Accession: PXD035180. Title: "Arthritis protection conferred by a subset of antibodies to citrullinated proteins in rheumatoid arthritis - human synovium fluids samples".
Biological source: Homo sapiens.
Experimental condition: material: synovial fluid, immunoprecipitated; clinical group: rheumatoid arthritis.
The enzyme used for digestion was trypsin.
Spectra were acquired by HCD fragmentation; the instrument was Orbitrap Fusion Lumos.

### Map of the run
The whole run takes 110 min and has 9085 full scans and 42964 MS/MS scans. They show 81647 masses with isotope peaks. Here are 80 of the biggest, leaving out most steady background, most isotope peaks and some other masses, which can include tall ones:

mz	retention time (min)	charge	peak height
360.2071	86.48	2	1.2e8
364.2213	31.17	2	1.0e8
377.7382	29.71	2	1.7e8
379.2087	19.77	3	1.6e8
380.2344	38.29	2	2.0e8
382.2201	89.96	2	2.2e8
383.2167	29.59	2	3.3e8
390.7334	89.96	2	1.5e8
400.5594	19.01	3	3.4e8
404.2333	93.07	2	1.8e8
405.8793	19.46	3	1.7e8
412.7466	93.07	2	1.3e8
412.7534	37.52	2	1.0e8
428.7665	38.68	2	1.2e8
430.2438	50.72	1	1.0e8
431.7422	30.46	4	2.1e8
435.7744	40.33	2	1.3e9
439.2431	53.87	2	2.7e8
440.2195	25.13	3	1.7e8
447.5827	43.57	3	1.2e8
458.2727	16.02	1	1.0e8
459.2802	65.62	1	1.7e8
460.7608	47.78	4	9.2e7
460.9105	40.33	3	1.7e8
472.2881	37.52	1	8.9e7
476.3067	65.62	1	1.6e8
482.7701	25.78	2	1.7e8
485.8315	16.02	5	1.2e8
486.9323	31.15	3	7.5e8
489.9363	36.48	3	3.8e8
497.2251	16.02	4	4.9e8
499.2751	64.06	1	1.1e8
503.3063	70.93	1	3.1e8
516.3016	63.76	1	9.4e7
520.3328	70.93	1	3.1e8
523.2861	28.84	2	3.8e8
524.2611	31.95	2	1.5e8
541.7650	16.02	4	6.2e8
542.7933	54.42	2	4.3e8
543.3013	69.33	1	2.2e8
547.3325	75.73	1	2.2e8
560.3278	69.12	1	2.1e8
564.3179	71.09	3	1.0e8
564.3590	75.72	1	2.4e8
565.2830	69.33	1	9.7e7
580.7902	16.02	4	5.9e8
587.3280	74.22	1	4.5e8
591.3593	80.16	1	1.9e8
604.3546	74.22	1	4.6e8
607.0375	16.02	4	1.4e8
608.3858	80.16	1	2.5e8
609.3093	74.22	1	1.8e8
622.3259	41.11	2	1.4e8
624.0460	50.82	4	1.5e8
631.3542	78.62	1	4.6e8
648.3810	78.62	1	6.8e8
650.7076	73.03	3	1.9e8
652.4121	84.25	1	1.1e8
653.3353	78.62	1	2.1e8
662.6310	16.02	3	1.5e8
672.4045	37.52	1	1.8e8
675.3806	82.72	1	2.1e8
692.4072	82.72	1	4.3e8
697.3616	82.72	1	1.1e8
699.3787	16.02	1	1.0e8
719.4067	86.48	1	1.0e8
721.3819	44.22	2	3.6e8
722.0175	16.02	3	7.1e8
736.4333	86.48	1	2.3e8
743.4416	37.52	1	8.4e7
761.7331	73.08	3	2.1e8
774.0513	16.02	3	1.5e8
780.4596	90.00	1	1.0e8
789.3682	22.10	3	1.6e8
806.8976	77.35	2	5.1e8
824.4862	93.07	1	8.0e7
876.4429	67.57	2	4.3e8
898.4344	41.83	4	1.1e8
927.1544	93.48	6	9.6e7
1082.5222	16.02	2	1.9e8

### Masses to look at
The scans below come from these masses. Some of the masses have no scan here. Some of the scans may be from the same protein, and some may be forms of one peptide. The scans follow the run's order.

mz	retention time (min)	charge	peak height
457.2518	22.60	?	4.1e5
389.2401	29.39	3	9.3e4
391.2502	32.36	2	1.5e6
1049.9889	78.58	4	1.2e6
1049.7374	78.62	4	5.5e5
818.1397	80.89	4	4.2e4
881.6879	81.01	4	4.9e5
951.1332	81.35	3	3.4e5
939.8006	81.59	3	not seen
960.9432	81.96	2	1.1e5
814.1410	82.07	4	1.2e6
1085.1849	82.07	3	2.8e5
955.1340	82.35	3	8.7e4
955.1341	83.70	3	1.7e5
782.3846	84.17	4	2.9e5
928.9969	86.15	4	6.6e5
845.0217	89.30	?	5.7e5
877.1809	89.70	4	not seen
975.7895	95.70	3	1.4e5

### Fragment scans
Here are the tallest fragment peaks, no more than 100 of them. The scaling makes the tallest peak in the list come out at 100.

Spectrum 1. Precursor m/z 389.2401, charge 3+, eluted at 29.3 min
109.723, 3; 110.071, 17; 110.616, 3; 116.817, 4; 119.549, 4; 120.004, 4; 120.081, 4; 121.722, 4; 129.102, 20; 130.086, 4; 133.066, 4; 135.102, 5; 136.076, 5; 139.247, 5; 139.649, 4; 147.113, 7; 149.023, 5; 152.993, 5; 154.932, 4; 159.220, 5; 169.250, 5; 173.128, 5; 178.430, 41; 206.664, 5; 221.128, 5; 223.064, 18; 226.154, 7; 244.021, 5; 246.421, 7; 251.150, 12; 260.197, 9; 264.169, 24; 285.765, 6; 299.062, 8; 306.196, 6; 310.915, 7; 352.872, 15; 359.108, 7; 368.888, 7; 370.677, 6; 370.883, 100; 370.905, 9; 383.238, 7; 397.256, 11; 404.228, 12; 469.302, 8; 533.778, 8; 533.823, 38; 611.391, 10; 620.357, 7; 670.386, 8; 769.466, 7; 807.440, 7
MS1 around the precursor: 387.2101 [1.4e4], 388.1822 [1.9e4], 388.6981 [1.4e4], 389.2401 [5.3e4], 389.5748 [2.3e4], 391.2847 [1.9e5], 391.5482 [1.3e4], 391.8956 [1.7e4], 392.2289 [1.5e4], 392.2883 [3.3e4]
Labelled peaks: y1 +K (147.113), y2 +L (260.197), y3 +H (397.256), y5 +TL (611.391), y5++ (306.196), y8++ +RGL (469.302), y9++ +E (533.823), b7 (769.466), y1-H2O (129.102), y1-NH3 (130.086), parent-H2O+++ (383.238), immonium H (110.071)
First choice: VERGLTLHLK (99%)
Protein: Complement C1r subcomponent (C1R, P00736)

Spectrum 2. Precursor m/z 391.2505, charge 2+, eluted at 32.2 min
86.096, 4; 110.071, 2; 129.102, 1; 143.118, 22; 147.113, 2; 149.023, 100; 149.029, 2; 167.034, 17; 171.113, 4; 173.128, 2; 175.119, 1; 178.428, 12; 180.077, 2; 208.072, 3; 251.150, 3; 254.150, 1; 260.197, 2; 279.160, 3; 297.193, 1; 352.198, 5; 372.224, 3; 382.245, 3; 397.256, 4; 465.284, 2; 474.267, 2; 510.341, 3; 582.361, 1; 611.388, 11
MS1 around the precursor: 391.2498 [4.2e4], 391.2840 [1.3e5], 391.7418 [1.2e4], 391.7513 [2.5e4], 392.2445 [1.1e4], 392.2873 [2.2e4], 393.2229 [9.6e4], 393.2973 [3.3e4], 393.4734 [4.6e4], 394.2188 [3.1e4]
Against scan 1, the neutral mass is about 384.21 Da lighter. Shared peaks include that scan's y1, y2, y3 and y5.
Labelled peaks: y1 +K (147.113), y2 +L (260.197), y3 +H (397.256), y4 +L (510.341), y5 +T (611.388), b2 +GL (171.113), y1-H2O (129.102), y5-H2O++ (297.193), b3-H2O (254.150), a2 (143.118), parent-H2O++ (382.245), int TLH (352.198), int LTLH (465.284), immonium L/I (86.096), immonium H (110.071)
First choice: GLTLHLK (99%)
Protein: Complement C1r subcomponent (C1R, P00736)

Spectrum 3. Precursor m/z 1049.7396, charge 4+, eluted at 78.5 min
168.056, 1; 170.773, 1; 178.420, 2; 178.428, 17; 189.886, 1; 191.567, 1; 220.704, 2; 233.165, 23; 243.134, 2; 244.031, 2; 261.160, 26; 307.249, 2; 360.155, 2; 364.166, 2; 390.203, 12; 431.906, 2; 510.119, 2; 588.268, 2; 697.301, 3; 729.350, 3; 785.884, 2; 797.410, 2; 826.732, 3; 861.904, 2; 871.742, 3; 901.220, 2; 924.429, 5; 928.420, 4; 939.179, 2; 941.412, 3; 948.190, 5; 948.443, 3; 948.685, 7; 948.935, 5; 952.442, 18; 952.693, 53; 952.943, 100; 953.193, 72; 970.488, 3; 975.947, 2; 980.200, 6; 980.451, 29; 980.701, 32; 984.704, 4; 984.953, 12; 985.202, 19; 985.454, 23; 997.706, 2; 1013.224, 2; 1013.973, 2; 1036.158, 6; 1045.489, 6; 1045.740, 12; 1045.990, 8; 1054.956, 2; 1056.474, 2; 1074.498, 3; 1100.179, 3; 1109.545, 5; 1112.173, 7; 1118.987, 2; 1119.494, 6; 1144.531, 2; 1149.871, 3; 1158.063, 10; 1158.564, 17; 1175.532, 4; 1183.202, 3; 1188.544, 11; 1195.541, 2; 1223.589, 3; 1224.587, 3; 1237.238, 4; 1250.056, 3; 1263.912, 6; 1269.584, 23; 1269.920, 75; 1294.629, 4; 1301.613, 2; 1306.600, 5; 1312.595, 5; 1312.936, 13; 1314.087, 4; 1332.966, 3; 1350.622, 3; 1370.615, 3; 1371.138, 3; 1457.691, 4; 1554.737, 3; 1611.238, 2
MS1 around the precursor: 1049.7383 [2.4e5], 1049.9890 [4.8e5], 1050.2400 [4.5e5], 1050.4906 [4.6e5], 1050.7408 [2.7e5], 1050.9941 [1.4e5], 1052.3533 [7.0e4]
Labelled peaks: y3 +C(+57.02)GK (364.166), y6 +GEF (697.301), y8 +NI (924.429), y10 +GK (1109.545), y11 +N (1223.589), y12 +A (1294.629), y13 +Y (1457.691), y13++ (729.350), y14++ +I (785.884), y17++ +QLQ (970.488), y20++ +PYD (1158.063), y22++ +HC(+57.02) (1306.600), y28+++ (1112.173), y29+++ +I (1149.871), y31+++ +FD (1237.238), y32+++ +P (1269.584), y32++++ (952.442), y33+++ +E (1312.595), y33++++ (984.704), b2 +FL (261.160), b3 +E (390.203), b15++ (941.412), b34+++ (1350.622), a2 (233.165), parent-NH3++++ (1045.489), int PFD (360.155), int PFDID (588.268), y32++++ M+1 (952.693), y32++++ M+2 (952.943), y32++++ M+3 (953.193), y33++++ M+1 (984.953), y33++++ M+2 (985.202), y33++++ M+3 (985.454), parent-NH3++++ M+1 (1045.740), parent-NH3++++ M+2 (1045.990), y20++ M+1 (1158.564), y11 M+1 (1224.587), y32+++ M+1 (1269.920), y33+++ M+1 (1312.936)
First choice: FLEPFDIDDHQQVHC(+57.02)PYDQLQIYANGKNIGEFC(+57.02)GK (99%)
Protein: Complement C1r subcomponent (C1R, P00736)

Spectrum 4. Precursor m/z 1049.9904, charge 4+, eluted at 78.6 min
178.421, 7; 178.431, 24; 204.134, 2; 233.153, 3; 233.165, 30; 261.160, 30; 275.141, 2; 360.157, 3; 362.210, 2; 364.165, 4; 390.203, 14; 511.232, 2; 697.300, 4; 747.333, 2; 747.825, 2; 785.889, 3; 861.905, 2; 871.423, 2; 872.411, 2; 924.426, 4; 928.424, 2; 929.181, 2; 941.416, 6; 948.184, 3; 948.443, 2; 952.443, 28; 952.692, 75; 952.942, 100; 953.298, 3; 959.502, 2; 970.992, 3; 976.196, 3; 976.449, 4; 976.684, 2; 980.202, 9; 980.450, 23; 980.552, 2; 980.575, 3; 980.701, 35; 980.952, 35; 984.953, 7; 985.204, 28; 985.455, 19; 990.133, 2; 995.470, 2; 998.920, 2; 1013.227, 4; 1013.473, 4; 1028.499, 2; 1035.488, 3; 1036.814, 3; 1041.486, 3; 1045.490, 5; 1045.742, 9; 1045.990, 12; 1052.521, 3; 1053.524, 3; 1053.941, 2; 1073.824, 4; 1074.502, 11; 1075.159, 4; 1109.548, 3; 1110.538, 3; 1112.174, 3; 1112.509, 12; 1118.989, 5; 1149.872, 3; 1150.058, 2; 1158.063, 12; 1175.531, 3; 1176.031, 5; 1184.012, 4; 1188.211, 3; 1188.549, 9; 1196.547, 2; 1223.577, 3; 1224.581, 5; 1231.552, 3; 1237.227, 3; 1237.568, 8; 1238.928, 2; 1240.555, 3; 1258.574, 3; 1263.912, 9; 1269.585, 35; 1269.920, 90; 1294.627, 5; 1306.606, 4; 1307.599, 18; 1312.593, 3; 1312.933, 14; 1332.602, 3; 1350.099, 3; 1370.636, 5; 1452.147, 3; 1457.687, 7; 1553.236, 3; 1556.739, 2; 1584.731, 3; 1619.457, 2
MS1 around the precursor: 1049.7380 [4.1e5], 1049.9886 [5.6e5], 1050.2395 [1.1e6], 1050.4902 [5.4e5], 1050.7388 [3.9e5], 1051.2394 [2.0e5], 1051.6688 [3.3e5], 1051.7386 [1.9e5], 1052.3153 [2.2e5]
Labelled peaks: y2 +GK (204.134), y3 +C(+57.02) (364.165), y4 +F (511.232), y6 +GE (697.300), y8 +NI (924.426), y9 +K (1052.521), y10 +G (1109.548), y11 +N (1223.577), y12 +A (1294.627), y13 +Y (1457.687), y14++ +I (785.889), y20++ (1158.063), y22++ +HC(+57.02) (1306.606), y26+++ (1035.488), y27+++ +D (1073.824), y28+++ +D (1112.174), y29+++ +I (1149.872), y30+++ +D (1188.211), y31+++ +F (1237.227), y32+++ +P (1269.585), y32++++ (952.443), y33+++ +E (1312.593), b2 +FL (261.160), b3 +E (390.203), b13 (1584.731), b15++ +HC(+57.02) (941.416), b19-H2O++ (1184.012), b20-H2O++ (1240.555), a2 (233.165), a3 (362.210), a13 (1556.739), parent-NH3++++ (1045.490), int PFD (360.157), y32++++ M+1 (952.692), y32++++ M+2 (952.942), parent-NH3++++ M+1 (1045.742), parent-NH3++++ M+2 (1045.990), y9 M+1 (1053.524), y28+++ M+1 (1112.509), y30+++ M+1 (1188.549), y11 M+1 (1224.581), y31+++ M+1 (1237.568), y32+++ M+1 (1269.920), y33+++ M+1 (1312.933)
First choice: FLEPFDIDDHQQVHC(+57.02)PYDQLQIYANGKNIGEFC(+57.02)GK picked at isotope +1 (98%)
Protein: Complement C1r subcomponent (C1R, P00736)

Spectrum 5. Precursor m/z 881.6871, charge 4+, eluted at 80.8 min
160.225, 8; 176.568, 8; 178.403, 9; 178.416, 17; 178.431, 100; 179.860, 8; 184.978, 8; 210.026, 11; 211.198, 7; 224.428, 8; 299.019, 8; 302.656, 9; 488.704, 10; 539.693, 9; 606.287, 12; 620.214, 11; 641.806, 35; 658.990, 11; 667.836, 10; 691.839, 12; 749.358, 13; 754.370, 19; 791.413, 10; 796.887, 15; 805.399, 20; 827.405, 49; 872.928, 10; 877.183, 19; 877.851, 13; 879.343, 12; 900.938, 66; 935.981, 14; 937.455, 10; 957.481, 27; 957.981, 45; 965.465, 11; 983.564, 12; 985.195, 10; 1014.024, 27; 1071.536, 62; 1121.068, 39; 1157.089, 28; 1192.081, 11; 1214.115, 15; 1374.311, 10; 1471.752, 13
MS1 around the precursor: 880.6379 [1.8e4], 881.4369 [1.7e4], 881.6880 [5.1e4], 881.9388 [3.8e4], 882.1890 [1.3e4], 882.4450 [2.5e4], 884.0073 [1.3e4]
Labelled peaks: y14++ (827.405), y15++ +F (900.938), y16++ +L (957.481), y17++ +L (1014.024), y18++ +D (1071.536), y19++ +V (1121.068), b11++ (606.287), b12++ +A (641.806), b15++ +VDL (805.399), b15-NH3++ (796.887), parent-NH3++++ (877.183), y16++ M+1 (957.981)
First choice: QRPPDLDTSSNAVDLLFFTDESGDSRGWKLR picked at isotope +1 (60%) / another sequence or form (40%)
Protein: Complement C1r subcomponent (C1R, P00736), if the peptide is right

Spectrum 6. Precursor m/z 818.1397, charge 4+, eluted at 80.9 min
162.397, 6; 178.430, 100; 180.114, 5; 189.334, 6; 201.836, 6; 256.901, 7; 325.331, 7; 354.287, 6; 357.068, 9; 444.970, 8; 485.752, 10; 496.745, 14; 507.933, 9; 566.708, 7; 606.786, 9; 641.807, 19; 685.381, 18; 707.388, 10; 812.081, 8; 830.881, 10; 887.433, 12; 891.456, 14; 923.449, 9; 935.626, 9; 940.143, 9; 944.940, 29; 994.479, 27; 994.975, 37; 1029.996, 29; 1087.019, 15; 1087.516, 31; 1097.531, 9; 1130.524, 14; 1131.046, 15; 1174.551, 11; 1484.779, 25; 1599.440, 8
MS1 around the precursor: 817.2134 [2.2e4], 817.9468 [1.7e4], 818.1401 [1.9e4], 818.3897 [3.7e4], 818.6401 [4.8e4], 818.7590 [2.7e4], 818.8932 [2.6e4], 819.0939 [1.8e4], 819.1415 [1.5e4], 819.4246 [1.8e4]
Labelled peaks: y14++ (830.881), y15++ +L (887.433), y16++ +D (944.940), y17++ +V (994.479), y18++ +A (1029.996), y19++ +N (1087.019), y20++ +S (1130.524), b6 (707.388), b8 +DT (923.449), b10 +SS (1097.531), b12++ +NA (641.807), b9-H2O++ (496.745), y17++ M+1 (994.975), y19++ M+1 (1087.516)
First choice: QRPPDLDTSSNAVDLLFFTDESGDSRGW(+15.99)K (30%) / another sequence or form (70%)
Protein: Complement C1r subcomponent (C1R, P00736), if the peptide is right

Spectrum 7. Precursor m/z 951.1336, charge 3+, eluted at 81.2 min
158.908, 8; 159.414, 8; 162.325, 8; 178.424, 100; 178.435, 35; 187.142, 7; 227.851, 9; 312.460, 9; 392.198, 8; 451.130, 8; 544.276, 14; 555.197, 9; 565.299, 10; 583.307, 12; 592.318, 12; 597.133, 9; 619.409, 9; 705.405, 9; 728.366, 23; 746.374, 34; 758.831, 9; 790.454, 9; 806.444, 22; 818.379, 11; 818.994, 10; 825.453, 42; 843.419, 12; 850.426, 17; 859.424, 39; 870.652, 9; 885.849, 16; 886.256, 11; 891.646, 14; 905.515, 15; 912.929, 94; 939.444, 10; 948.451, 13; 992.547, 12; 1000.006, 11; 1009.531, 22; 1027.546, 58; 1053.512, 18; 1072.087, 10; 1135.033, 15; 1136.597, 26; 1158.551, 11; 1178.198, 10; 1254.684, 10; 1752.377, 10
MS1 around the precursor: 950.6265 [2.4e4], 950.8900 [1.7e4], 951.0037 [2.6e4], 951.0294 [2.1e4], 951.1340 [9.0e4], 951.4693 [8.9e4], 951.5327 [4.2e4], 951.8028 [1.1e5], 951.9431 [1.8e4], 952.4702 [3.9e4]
Labelled peaks: nothing assigned
First choice: unidentified

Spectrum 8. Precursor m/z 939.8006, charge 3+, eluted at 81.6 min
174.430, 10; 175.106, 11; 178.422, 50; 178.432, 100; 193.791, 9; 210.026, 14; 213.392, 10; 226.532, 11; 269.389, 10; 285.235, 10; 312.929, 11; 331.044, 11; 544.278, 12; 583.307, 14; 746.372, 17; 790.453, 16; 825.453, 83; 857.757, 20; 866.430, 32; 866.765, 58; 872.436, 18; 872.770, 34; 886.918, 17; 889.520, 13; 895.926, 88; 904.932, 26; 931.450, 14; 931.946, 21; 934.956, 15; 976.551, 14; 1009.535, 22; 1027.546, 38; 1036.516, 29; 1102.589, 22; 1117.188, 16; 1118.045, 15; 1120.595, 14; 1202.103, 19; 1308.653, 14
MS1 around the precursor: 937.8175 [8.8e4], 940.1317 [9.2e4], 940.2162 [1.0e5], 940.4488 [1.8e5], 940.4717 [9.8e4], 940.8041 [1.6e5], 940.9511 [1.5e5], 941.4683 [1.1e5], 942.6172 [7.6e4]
Labelled peaks: y7 (790.453), y8 +V (889.520), y9 +S (976.551), y11 +GS(-18.01) (1102.589), y18++ (895.926), y19++ +A (931.450), y21++ +PL (1036.516), y22++ +Y (1118.045), y26+++ (872.436), b6 (583.307), b7 +Y (746.372), b10 +PLA (1027.546), y18-H2O++ (886.918), y24-H2O++ (1202.103), b10-H2O (1009.535), a2 (175.106), int PPSVY (544.278), y26+++ M+1 (872.770), y19++ M+1 (931.946)
First choice: TTPPSVYPLAPGC(+57.02)GDTTGS(-18.01)SVTLGC(+57.02)LVK (10%) / TTPPSVYPLAPGC(+57.02)GDT(-18.01)TGSSVTLGC(+57.02)LVK (10%) / TTPPSVYPLAPGC(+57.02)GD(-18.01)TTGSSVTLGC(+57.02)LVK (10%) / TTPPSVYPLAPGC(+57.02)GDTT(-18.01)GSSVTLGC(+57.02)LVK (10%) / another sequence or form (60%)

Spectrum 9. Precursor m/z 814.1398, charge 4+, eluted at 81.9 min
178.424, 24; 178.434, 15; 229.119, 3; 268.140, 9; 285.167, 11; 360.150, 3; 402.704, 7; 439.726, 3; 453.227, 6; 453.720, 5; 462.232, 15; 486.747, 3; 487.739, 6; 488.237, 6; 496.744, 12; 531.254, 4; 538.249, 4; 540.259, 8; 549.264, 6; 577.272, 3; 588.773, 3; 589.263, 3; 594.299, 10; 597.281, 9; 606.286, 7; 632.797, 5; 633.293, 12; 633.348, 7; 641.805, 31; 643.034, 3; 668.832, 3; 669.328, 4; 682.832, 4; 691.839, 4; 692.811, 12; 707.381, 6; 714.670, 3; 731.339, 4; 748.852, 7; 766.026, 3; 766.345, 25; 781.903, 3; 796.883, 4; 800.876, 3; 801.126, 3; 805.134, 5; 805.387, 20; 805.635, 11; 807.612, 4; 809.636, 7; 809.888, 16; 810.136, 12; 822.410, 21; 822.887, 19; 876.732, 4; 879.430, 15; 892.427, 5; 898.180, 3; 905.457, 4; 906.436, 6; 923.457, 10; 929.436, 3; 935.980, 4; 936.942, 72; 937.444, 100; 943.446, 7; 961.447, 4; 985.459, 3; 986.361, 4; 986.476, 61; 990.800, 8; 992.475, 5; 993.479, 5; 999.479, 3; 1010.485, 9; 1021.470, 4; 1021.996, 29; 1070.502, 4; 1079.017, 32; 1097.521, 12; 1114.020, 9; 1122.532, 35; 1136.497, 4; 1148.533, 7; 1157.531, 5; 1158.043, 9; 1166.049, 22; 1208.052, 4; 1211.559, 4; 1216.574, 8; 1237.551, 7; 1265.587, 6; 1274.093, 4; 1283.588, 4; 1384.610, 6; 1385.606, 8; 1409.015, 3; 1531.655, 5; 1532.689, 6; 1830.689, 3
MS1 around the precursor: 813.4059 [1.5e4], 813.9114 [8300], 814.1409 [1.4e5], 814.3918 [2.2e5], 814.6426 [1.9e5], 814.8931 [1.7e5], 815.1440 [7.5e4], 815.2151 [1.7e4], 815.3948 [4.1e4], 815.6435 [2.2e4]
Labelled peaks: y5 (633.348), y8 +SGD (892.427), y9 +E (1021.470), y10 +D (1136.497), y11 +T (1237.551), y12 +F (1384.610), y12++ (692.811), y13++ +F (766.345), y14++ +L (822.887), y15++ +L (879.430), y16++ +D (936.942), y17++ +V (986.476), y18++ +A (1021.996), y19++ +N (1079.017), y20++ +S (1122.532), y21++ +S (1166.049), y22++ +T (1216.574), y23++ +D (1274.093), b2 +QR (285.167), b5 +PPD (594.299), b6 +L (707.381), b7 +D (822.410), b8 +T (923.457), b8++ (462.232), b9 +S (1010.485), b10 +S (1097.521), b10++ (549.264), b11 +N (1211.559), b11++ (606.286), b12++ +A (641.805), b14++ +VD (748.852), y19-NH3++ (1070.502), y20-NH3++ (1114.020), y21-NH3++ (1157.531), y22-NH3++ (1208.052), b2-NH3 (268.140), b5-NH3 (577.272), b7-H2O++ (402.704), b8-NH3 (906.436), b8-H2O++ (453.227), b8-NH3++ (453.720), b9-H2O (992.475), b9-H2O++ (496.744), b10-H2O++ (540.259), b11-H2O++ (597.281), b12-NH3 (1265.587), b12-H2O++ (632.797), b12-NH3++ (633.293), b13-NH3++ (682.832), b15-NH3++ (796.883), parent-H2O++++ (809.636), parent-NH3++++ (809.888), int DL (229.119), int SSNA (360.150), int PPDLD (538.249), parent-NH3++++ M+1 (810.136), y16++ M+1 (937.444), b9-H2O M+1 (993.479), y21-NH3++ M+1 (1158.043), y12 M+1 (1385.606)
First choice: QRPPDLDTSSNAVDLLFFTDESGDSRGWK (99%)
Protein: Complement C1r subcomponent (C1R, P00736)

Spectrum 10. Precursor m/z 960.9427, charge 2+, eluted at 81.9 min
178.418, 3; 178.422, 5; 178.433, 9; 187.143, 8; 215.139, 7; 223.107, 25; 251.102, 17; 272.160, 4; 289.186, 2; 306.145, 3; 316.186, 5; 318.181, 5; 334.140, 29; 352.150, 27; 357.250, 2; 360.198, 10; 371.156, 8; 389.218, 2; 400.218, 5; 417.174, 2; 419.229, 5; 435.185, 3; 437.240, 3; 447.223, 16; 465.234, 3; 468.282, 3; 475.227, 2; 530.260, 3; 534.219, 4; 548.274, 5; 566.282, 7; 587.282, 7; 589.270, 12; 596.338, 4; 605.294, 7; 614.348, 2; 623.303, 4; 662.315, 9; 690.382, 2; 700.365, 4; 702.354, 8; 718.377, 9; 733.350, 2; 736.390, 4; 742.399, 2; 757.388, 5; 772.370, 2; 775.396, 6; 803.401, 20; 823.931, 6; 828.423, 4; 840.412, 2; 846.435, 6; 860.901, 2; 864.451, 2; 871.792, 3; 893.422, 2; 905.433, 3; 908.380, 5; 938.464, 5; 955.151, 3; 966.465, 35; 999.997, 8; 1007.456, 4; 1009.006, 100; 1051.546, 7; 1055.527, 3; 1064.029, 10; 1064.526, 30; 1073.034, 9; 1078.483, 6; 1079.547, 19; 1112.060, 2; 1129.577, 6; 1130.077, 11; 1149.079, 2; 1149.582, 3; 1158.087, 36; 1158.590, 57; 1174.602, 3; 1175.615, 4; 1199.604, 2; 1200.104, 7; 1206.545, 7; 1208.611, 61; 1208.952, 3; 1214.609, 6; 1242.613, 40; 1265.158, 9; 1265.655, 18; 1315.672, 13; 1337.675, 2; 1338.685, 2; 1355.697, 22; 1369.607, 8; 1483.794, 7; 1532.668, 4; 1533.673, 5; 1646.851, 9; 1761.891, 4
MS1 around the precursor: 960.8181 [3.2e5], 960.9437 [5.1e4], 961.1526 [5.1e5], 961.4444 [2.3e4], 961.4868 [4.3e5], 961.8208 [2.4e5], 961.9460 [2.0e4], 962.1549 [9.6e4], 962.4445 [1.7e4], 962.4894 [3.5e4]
Labelled peaks: y8 (908.380), y9 +V (1007.456), y10 +A (1078.483), y11 +Q (1206.545), y12 +Y (1369.607), y13 +Y (1532.668), b3 +GFL (318.181), b4 +A (389.218), y13 M+1 (1533.673)
First choice: GFLAYYQAVDLDECASR (50%) / another sequence or form (50%)
Protein: Complement C1r subcomponent (C1R, P00736), if the peptide is right

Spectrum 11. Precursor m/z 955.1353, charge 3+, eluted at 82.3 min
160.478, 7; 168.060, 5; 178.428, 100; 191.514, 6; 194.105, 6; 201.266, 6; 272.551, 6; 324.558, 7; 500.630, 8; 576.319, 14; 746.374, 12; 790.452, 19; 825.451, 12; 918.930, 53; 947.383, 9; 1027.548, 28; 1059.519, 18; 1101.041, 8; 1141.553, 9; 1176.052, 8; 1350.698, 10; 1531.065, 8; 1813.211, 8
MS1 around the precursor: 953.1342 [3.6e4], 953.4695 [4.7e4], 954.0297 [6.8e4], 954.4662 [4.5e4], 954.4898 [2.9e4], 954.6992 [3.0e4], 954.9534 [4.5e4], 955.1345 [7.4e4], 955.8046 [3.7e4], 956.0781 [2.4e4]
Labelled peaks: y5 (576.319), y7 +TL (790.452), y13 (1350.698), y18++ (918.930), y21++ +PLA (1059.519), b7 (746.374), b10 +PLA (1027.548)
First choice: TTPPSVYPLAPGC(+57.02)GDTTGSS(+27.99)VTLGC(+57.02)LVK (10%) / TTPPSVYPLAPGC(+57.02)GDTTGS(+27.99)SVTLGC(+57.02)LVK (10%) / TTPPSVYPLAPGC(+57.02)GDT(+27.99)TGSSVTLGC(+57.02)LVK (5%) / TTPPSVYPLAPGC(+57.02)GDTT(+27.99)GSSVTLGC(+57.02)LVK (5%) / another sequence or form (70%)

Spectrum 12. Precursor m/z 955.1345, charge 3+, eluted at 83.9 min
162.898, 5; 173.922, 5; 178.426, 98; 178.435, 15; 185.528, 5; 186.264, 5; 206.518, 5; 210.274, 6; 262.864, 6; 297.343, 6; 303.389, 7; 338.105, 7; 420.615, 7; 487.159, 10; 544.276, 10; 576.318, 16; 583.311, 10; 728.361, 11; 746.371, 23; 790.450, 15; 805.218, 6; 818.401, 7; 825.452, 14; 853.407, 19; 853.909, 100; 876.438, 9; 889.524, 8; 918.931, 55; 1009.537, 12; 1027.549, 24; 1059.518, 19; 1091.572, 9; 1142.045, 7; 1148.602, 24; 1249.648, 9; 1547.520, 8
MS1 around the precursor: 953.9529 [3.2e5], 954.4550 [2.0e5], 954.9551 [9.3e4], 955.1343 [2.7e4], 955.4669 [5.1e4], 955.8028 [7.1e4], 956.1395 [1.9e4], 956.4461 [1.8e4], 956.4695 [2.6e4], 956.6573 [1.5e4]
Labelled peaks: y5 (576.318), y7 +TL (790.450), y8 +V (889.524), y10 +S(+27.99)S (1091.572), y11 +G (1148.602), y12 +T (1249.648), y18++ (918.931), y21++ +PLA (1059.518), b6 (583.311), b7 +Y (746.371), b10 +PLA (1027.549), b7-H2O (728.361), b10-H2O (1009.537), int PGC(+57.02)GD (487.159), int PPSVY (544.276)
First choice: TTPPSVYPLAPGC(+57.02)GDTTGS(+27.99)SVTLGC(+57.02)LVK (20%) / TTPPSVYPLAPGC(+57.02)GDTTGSS(+27.99)VTLGC(+57.02)LVK (20%) / another sequence or form (60%)

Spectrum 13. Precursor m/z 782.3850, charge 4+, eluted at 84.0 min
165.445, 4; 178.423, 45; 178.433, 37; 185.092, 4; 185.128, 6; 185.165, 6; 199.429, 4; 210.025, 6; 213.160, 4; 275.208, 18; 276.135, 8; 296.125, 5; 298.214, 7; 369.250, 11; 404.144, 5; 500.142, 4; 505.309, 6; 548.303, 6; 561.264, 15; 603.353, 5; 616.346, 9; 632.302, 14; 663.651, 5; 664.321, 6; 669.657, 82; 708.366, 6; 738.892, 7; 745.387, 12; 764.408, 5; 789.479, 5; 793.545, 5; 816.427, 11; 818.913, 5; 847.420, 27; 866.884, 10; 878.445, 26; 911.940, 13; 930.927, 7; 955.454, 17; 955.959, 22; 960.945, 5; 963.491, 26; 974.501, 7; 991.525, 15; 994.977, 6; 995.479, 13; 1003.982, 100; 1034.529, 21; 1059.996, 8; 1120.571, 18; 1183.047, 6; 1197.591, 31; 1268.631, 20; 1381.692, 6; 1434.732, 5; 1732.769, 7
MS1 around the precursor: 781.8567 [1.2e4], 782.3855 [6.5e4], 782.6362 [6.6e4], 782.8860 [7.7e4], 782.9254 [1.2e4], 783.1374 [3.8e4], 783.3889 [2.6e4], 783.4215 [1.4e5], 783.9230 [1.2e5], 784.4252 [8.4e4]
Labelled peaks: y2 +KK (275.208), y5 +SAD (548.303), y7 +KI (789.479), y12++ (738.892), y13++ +C(+57.02) (818.913), y14++ +G (847.420), y15++ +E (911.940), y16++ +S (955.454), y17++ +P (1003.982), y17+++ (669.657), b2 +LV (213.160), b5 +FQQ (616.346), b7 +FD (878.445), b8 +L (991.525), b9 +E (1120.571), y17-H2O++ (994.977), y18-NH3++ (1059.996), b8-NH3 (974.501), a2 (185.165), int PS (185.092), int FQ (276.135), y16++ M+1 (955.959), y17-H2O++ M+1 (995.479)
First choice: LVFQQFDLEPSEGC(+57.02)FYDYVKISADKK (99%)
Protein: Complement C1r subcomponent (C1R, P00736)

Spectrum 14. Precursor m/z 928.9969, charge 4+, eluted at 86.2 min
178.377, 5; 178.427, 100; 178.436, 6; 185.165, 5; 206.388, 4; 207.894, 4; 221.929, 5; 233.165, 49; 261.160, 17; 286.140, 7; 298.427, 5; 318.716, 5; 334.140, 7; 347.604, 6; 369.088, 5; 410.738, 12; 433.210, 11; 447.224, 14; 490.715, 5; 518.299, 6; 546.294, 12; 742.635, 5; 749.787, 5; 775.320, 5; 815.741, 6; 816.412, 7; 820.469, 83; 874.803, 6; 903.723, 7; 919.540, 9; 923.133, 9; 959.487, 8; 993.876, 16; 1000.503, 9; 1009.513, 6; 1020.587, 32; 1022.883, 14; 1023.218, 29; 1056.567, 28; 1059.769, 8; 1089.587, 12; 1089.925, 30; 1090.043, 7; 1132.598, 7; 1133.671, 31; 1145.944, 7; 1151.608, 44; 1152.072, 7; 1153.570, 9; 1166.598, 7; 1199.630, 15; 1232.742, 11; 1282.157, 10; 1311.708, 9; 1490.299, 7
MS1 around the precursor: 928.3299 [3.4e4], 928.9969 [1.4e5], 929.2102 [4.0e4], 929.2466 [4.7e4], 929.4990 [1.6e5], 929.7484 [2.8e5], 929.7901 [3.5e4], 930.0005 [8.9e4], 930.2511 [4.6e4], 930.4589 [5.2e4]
Labelled peaks: y7 (820.469), y7++ (410.738), y8 +V (919.540), y9 +T (1020.587), y10 +I (1133.671), y11 +V (1232.742), y23++ (1311.708), y23+++ (874.803), y26++ +PLF (1490.299), y26+++ (993.876), y27+++ +S (1022.883), y28+++ +T (1056.567), y29+++ +V (1089.587), y30+++ +E (1132.598), y31+++ +G (1151.608), b2 +LF (261.160), b4 +GE (447.224), b5 +V (546.294), b23-NH3++ (1282.157), a2 (233.165), a5 (518.299), int GEV (286.140), int FGE (334.140), int FGEV (433.210), y27+++ M+1 (1023.218), y29+++ M+1 (1089.925)
First choice: LFGEVTSPLFPKPYPNNFETTTVITVPTGYRVK (90%)
Protein: Complement C1r subcomponent (C1R, P00736)

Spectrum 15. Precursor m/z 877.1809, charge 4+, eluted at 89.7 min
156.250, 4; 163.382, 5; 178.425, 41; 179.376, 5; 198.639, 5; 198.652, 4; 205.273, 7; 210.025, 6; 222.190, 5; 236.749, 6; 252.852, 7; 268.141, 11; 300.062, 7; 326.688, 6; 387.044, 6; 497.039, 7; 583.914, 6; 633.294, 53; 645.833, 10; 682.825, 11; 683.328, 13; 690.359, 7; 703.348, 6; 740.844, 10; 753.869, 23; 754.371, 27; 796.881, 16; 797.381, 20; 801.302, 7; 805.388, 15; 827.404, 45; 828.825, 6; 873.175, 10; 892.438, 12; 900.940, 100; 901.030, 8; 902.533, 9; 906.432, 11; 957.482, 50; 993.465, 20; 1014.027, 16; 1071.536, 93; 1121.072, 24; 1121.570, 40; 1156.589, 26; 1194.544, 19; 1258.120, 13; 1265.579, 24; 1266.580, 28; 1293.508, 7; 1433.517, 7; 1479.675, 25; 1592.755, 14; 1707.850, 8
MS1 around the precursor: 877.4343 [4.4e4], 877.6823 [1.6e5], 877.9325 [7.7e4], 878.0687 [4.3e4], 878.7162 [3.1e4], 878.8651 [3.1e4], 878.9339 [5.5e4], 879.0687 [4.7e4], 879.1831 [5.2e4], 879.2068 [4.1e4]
Labelled peaks: y7 (902.533), y11++ (645.833), y12++ +D (703.348), y13++ +T (753.869), y14++ +F (827.404), y15++ +F (900.940), y16++ +L (957.482), y17++ +L (1014.027), y18++ +D (1071.536), y19++ +V (1121.072), y20++ +A (1156.589), b2 +(-17.03)-QR (268.141), b6 (690.359), b7 +D (805.388), b8 +T (906.432), b9 +S (993.465), b11 +SN (1194.544), b12 +A (1265.579), b12++ (633.294), b13++ +V (682.825), b14 +D (1479.675), b15 +L (1592.755), b15++ (796.881), b13++ M+1 (683.328), y13++ M+1 (754.371), b15++ M+1 (797.381), y19++ M+1 (1121.570), b12 M+1 (1266.580)
First choice: (-17.03)-QRPPDLDTSSNAVDLLFFTDESGDSRGWKLR (99%)
Protein: Complement C1r subcomponent (C1R, P00736)

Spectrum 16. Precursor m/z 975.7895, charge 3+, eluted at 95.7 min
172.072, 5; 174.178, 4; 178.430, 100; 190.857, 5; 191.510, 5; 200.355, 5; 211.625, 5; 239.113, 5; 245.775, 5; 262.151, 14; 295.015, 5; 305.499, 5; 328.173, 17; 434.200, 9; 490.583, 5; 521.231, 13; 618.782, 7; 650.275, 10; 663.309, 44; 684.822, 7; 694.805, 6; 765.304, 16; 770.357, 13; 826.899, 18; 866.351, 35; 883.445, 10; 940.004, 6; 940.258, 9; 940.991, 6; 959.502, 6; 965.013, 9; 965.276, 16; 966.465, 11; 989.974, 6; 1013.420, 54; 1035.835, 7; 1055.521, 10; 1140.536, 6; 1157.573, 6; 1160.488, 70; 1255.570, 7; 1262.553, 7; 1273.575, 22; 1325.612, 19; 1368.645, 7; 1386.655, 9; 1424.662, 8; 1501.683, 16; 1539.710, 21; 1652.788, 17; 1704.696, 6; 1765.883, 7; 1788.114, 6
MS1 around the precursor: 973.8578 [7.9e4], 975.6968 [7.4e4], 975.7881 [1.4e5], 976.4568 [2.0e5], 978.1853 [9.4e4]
Labelled peaks: y2 +SR (262.151), y4 +GD (434.200), y5 +S (521.231), y6 +E (650.275), y7 +D (765.304), y8 +T (866.351), y9 +F (1013.420), y10 +F (1160.488), y11 +L (1273.575), y12 +L (1386.655), y13 +D (1501.683), b1 +(+43.01)-Q (172.072), b2 +R (328.173), b8 (966.465), b10 +SS (1140.536), b12 +NA (1325.612), b12++ (663.309), b14 +VD (1539.710), b14++ (770.357), b15 +L (1652.788), b15++ (826.899), b16 +L (1765.883), b16++ (883.445), y11-H2O (1255.570), y12-H2O (1368.645), y12-H2O++ (684.822), b11-H2O++ (618.782)
First choice: (+43.01)-QRPPDLDTSSNAVDLLFFTDESGDSR (80%) / another sequence or form (20%)
Protein: Complement C1r subcomponent (C1R, P00736), if the peptide is right

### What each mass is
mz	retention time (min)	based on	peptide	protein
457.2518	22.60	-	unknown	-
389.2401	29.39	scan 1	VERGLTLHLK	C1R
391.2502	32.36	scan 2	GLTLHLK	C1R
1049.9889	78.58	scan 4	FLEPFDIDDHQQVHC(+57.02)PYDQLQIYANGKNIGEFC(+57.02)GK picked at isotope +1	C1R
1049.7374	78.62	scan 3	FLEPFDIDDHQQVHC(+57.02)PYDQLQIYANGKNIGEFC(+57.02)GK	C1R
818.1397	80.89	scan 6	QRPPDLDTSSNAVDLLFFTDESGDSRGW(+15.99)K (only a guess)	C1R, if the peptide is right
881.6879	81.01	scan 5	QRPPDLDTSSNAVDLLFFTDESGDSRGWKLR picked at isotope +1 (uncertain)	C1R, if the peptide is right
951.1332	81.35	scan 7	unknown	-
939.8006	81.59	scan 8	TTPPSVYPLAPGC(+57.02)GDTTGS(-18.01)SVTLGC(+57.02)LVK (only a guess)	-
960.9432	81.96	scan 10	GFLAYYQAVDLDECASR (uncertain)	C1R, if the peptide is right
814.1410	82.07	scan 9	QRPPDLDTSSNAVDLLFFTDESGDSRGWK	C1R
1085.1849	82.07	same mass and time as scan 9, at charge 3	QRPPDLDTSSNAVDLLFFTDESGDSRGWK	C1R
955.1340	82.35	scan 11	TTPPSVYPLAPGC(+57.02)GDTTGSS(+27.99)VTLGC(+57.02)LVK (only a guess)	-
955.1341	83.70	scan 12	TTPPSVYPLAPGC(+57.02)GDTTGS(+27.99)SVTLGC(+57.02)LVK (only a guess)	-
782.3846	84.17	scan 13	LVFQQFDLEPSEGC(+57.02)FYDYVKISADKK	C1R
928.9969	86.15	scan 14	LFGEVTSPLFPKPYPNNFETTTVITVPTGYRVK	C1R
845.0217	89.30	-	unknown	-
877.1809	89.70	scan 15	(-17.03)-QRPPDLDTSSNAVDLLFFTDESGDSRGWKLR	C1R
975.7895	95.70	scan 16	(+43.01)-QRPPDLDTSSNAVDLLFFTDESGDSR (uncertain)	C1R, if the peptide is right

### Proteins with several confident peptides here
- Scans 1, 2, 3, 4, 9, 13, 14 and 15: 7 peptides of Complement C1r subcomponent (C1R, P00736). These scans cover residues 25-83 and 226-301 of its 705 residues. Scans 5, 6, 10 and 16 may belong here too.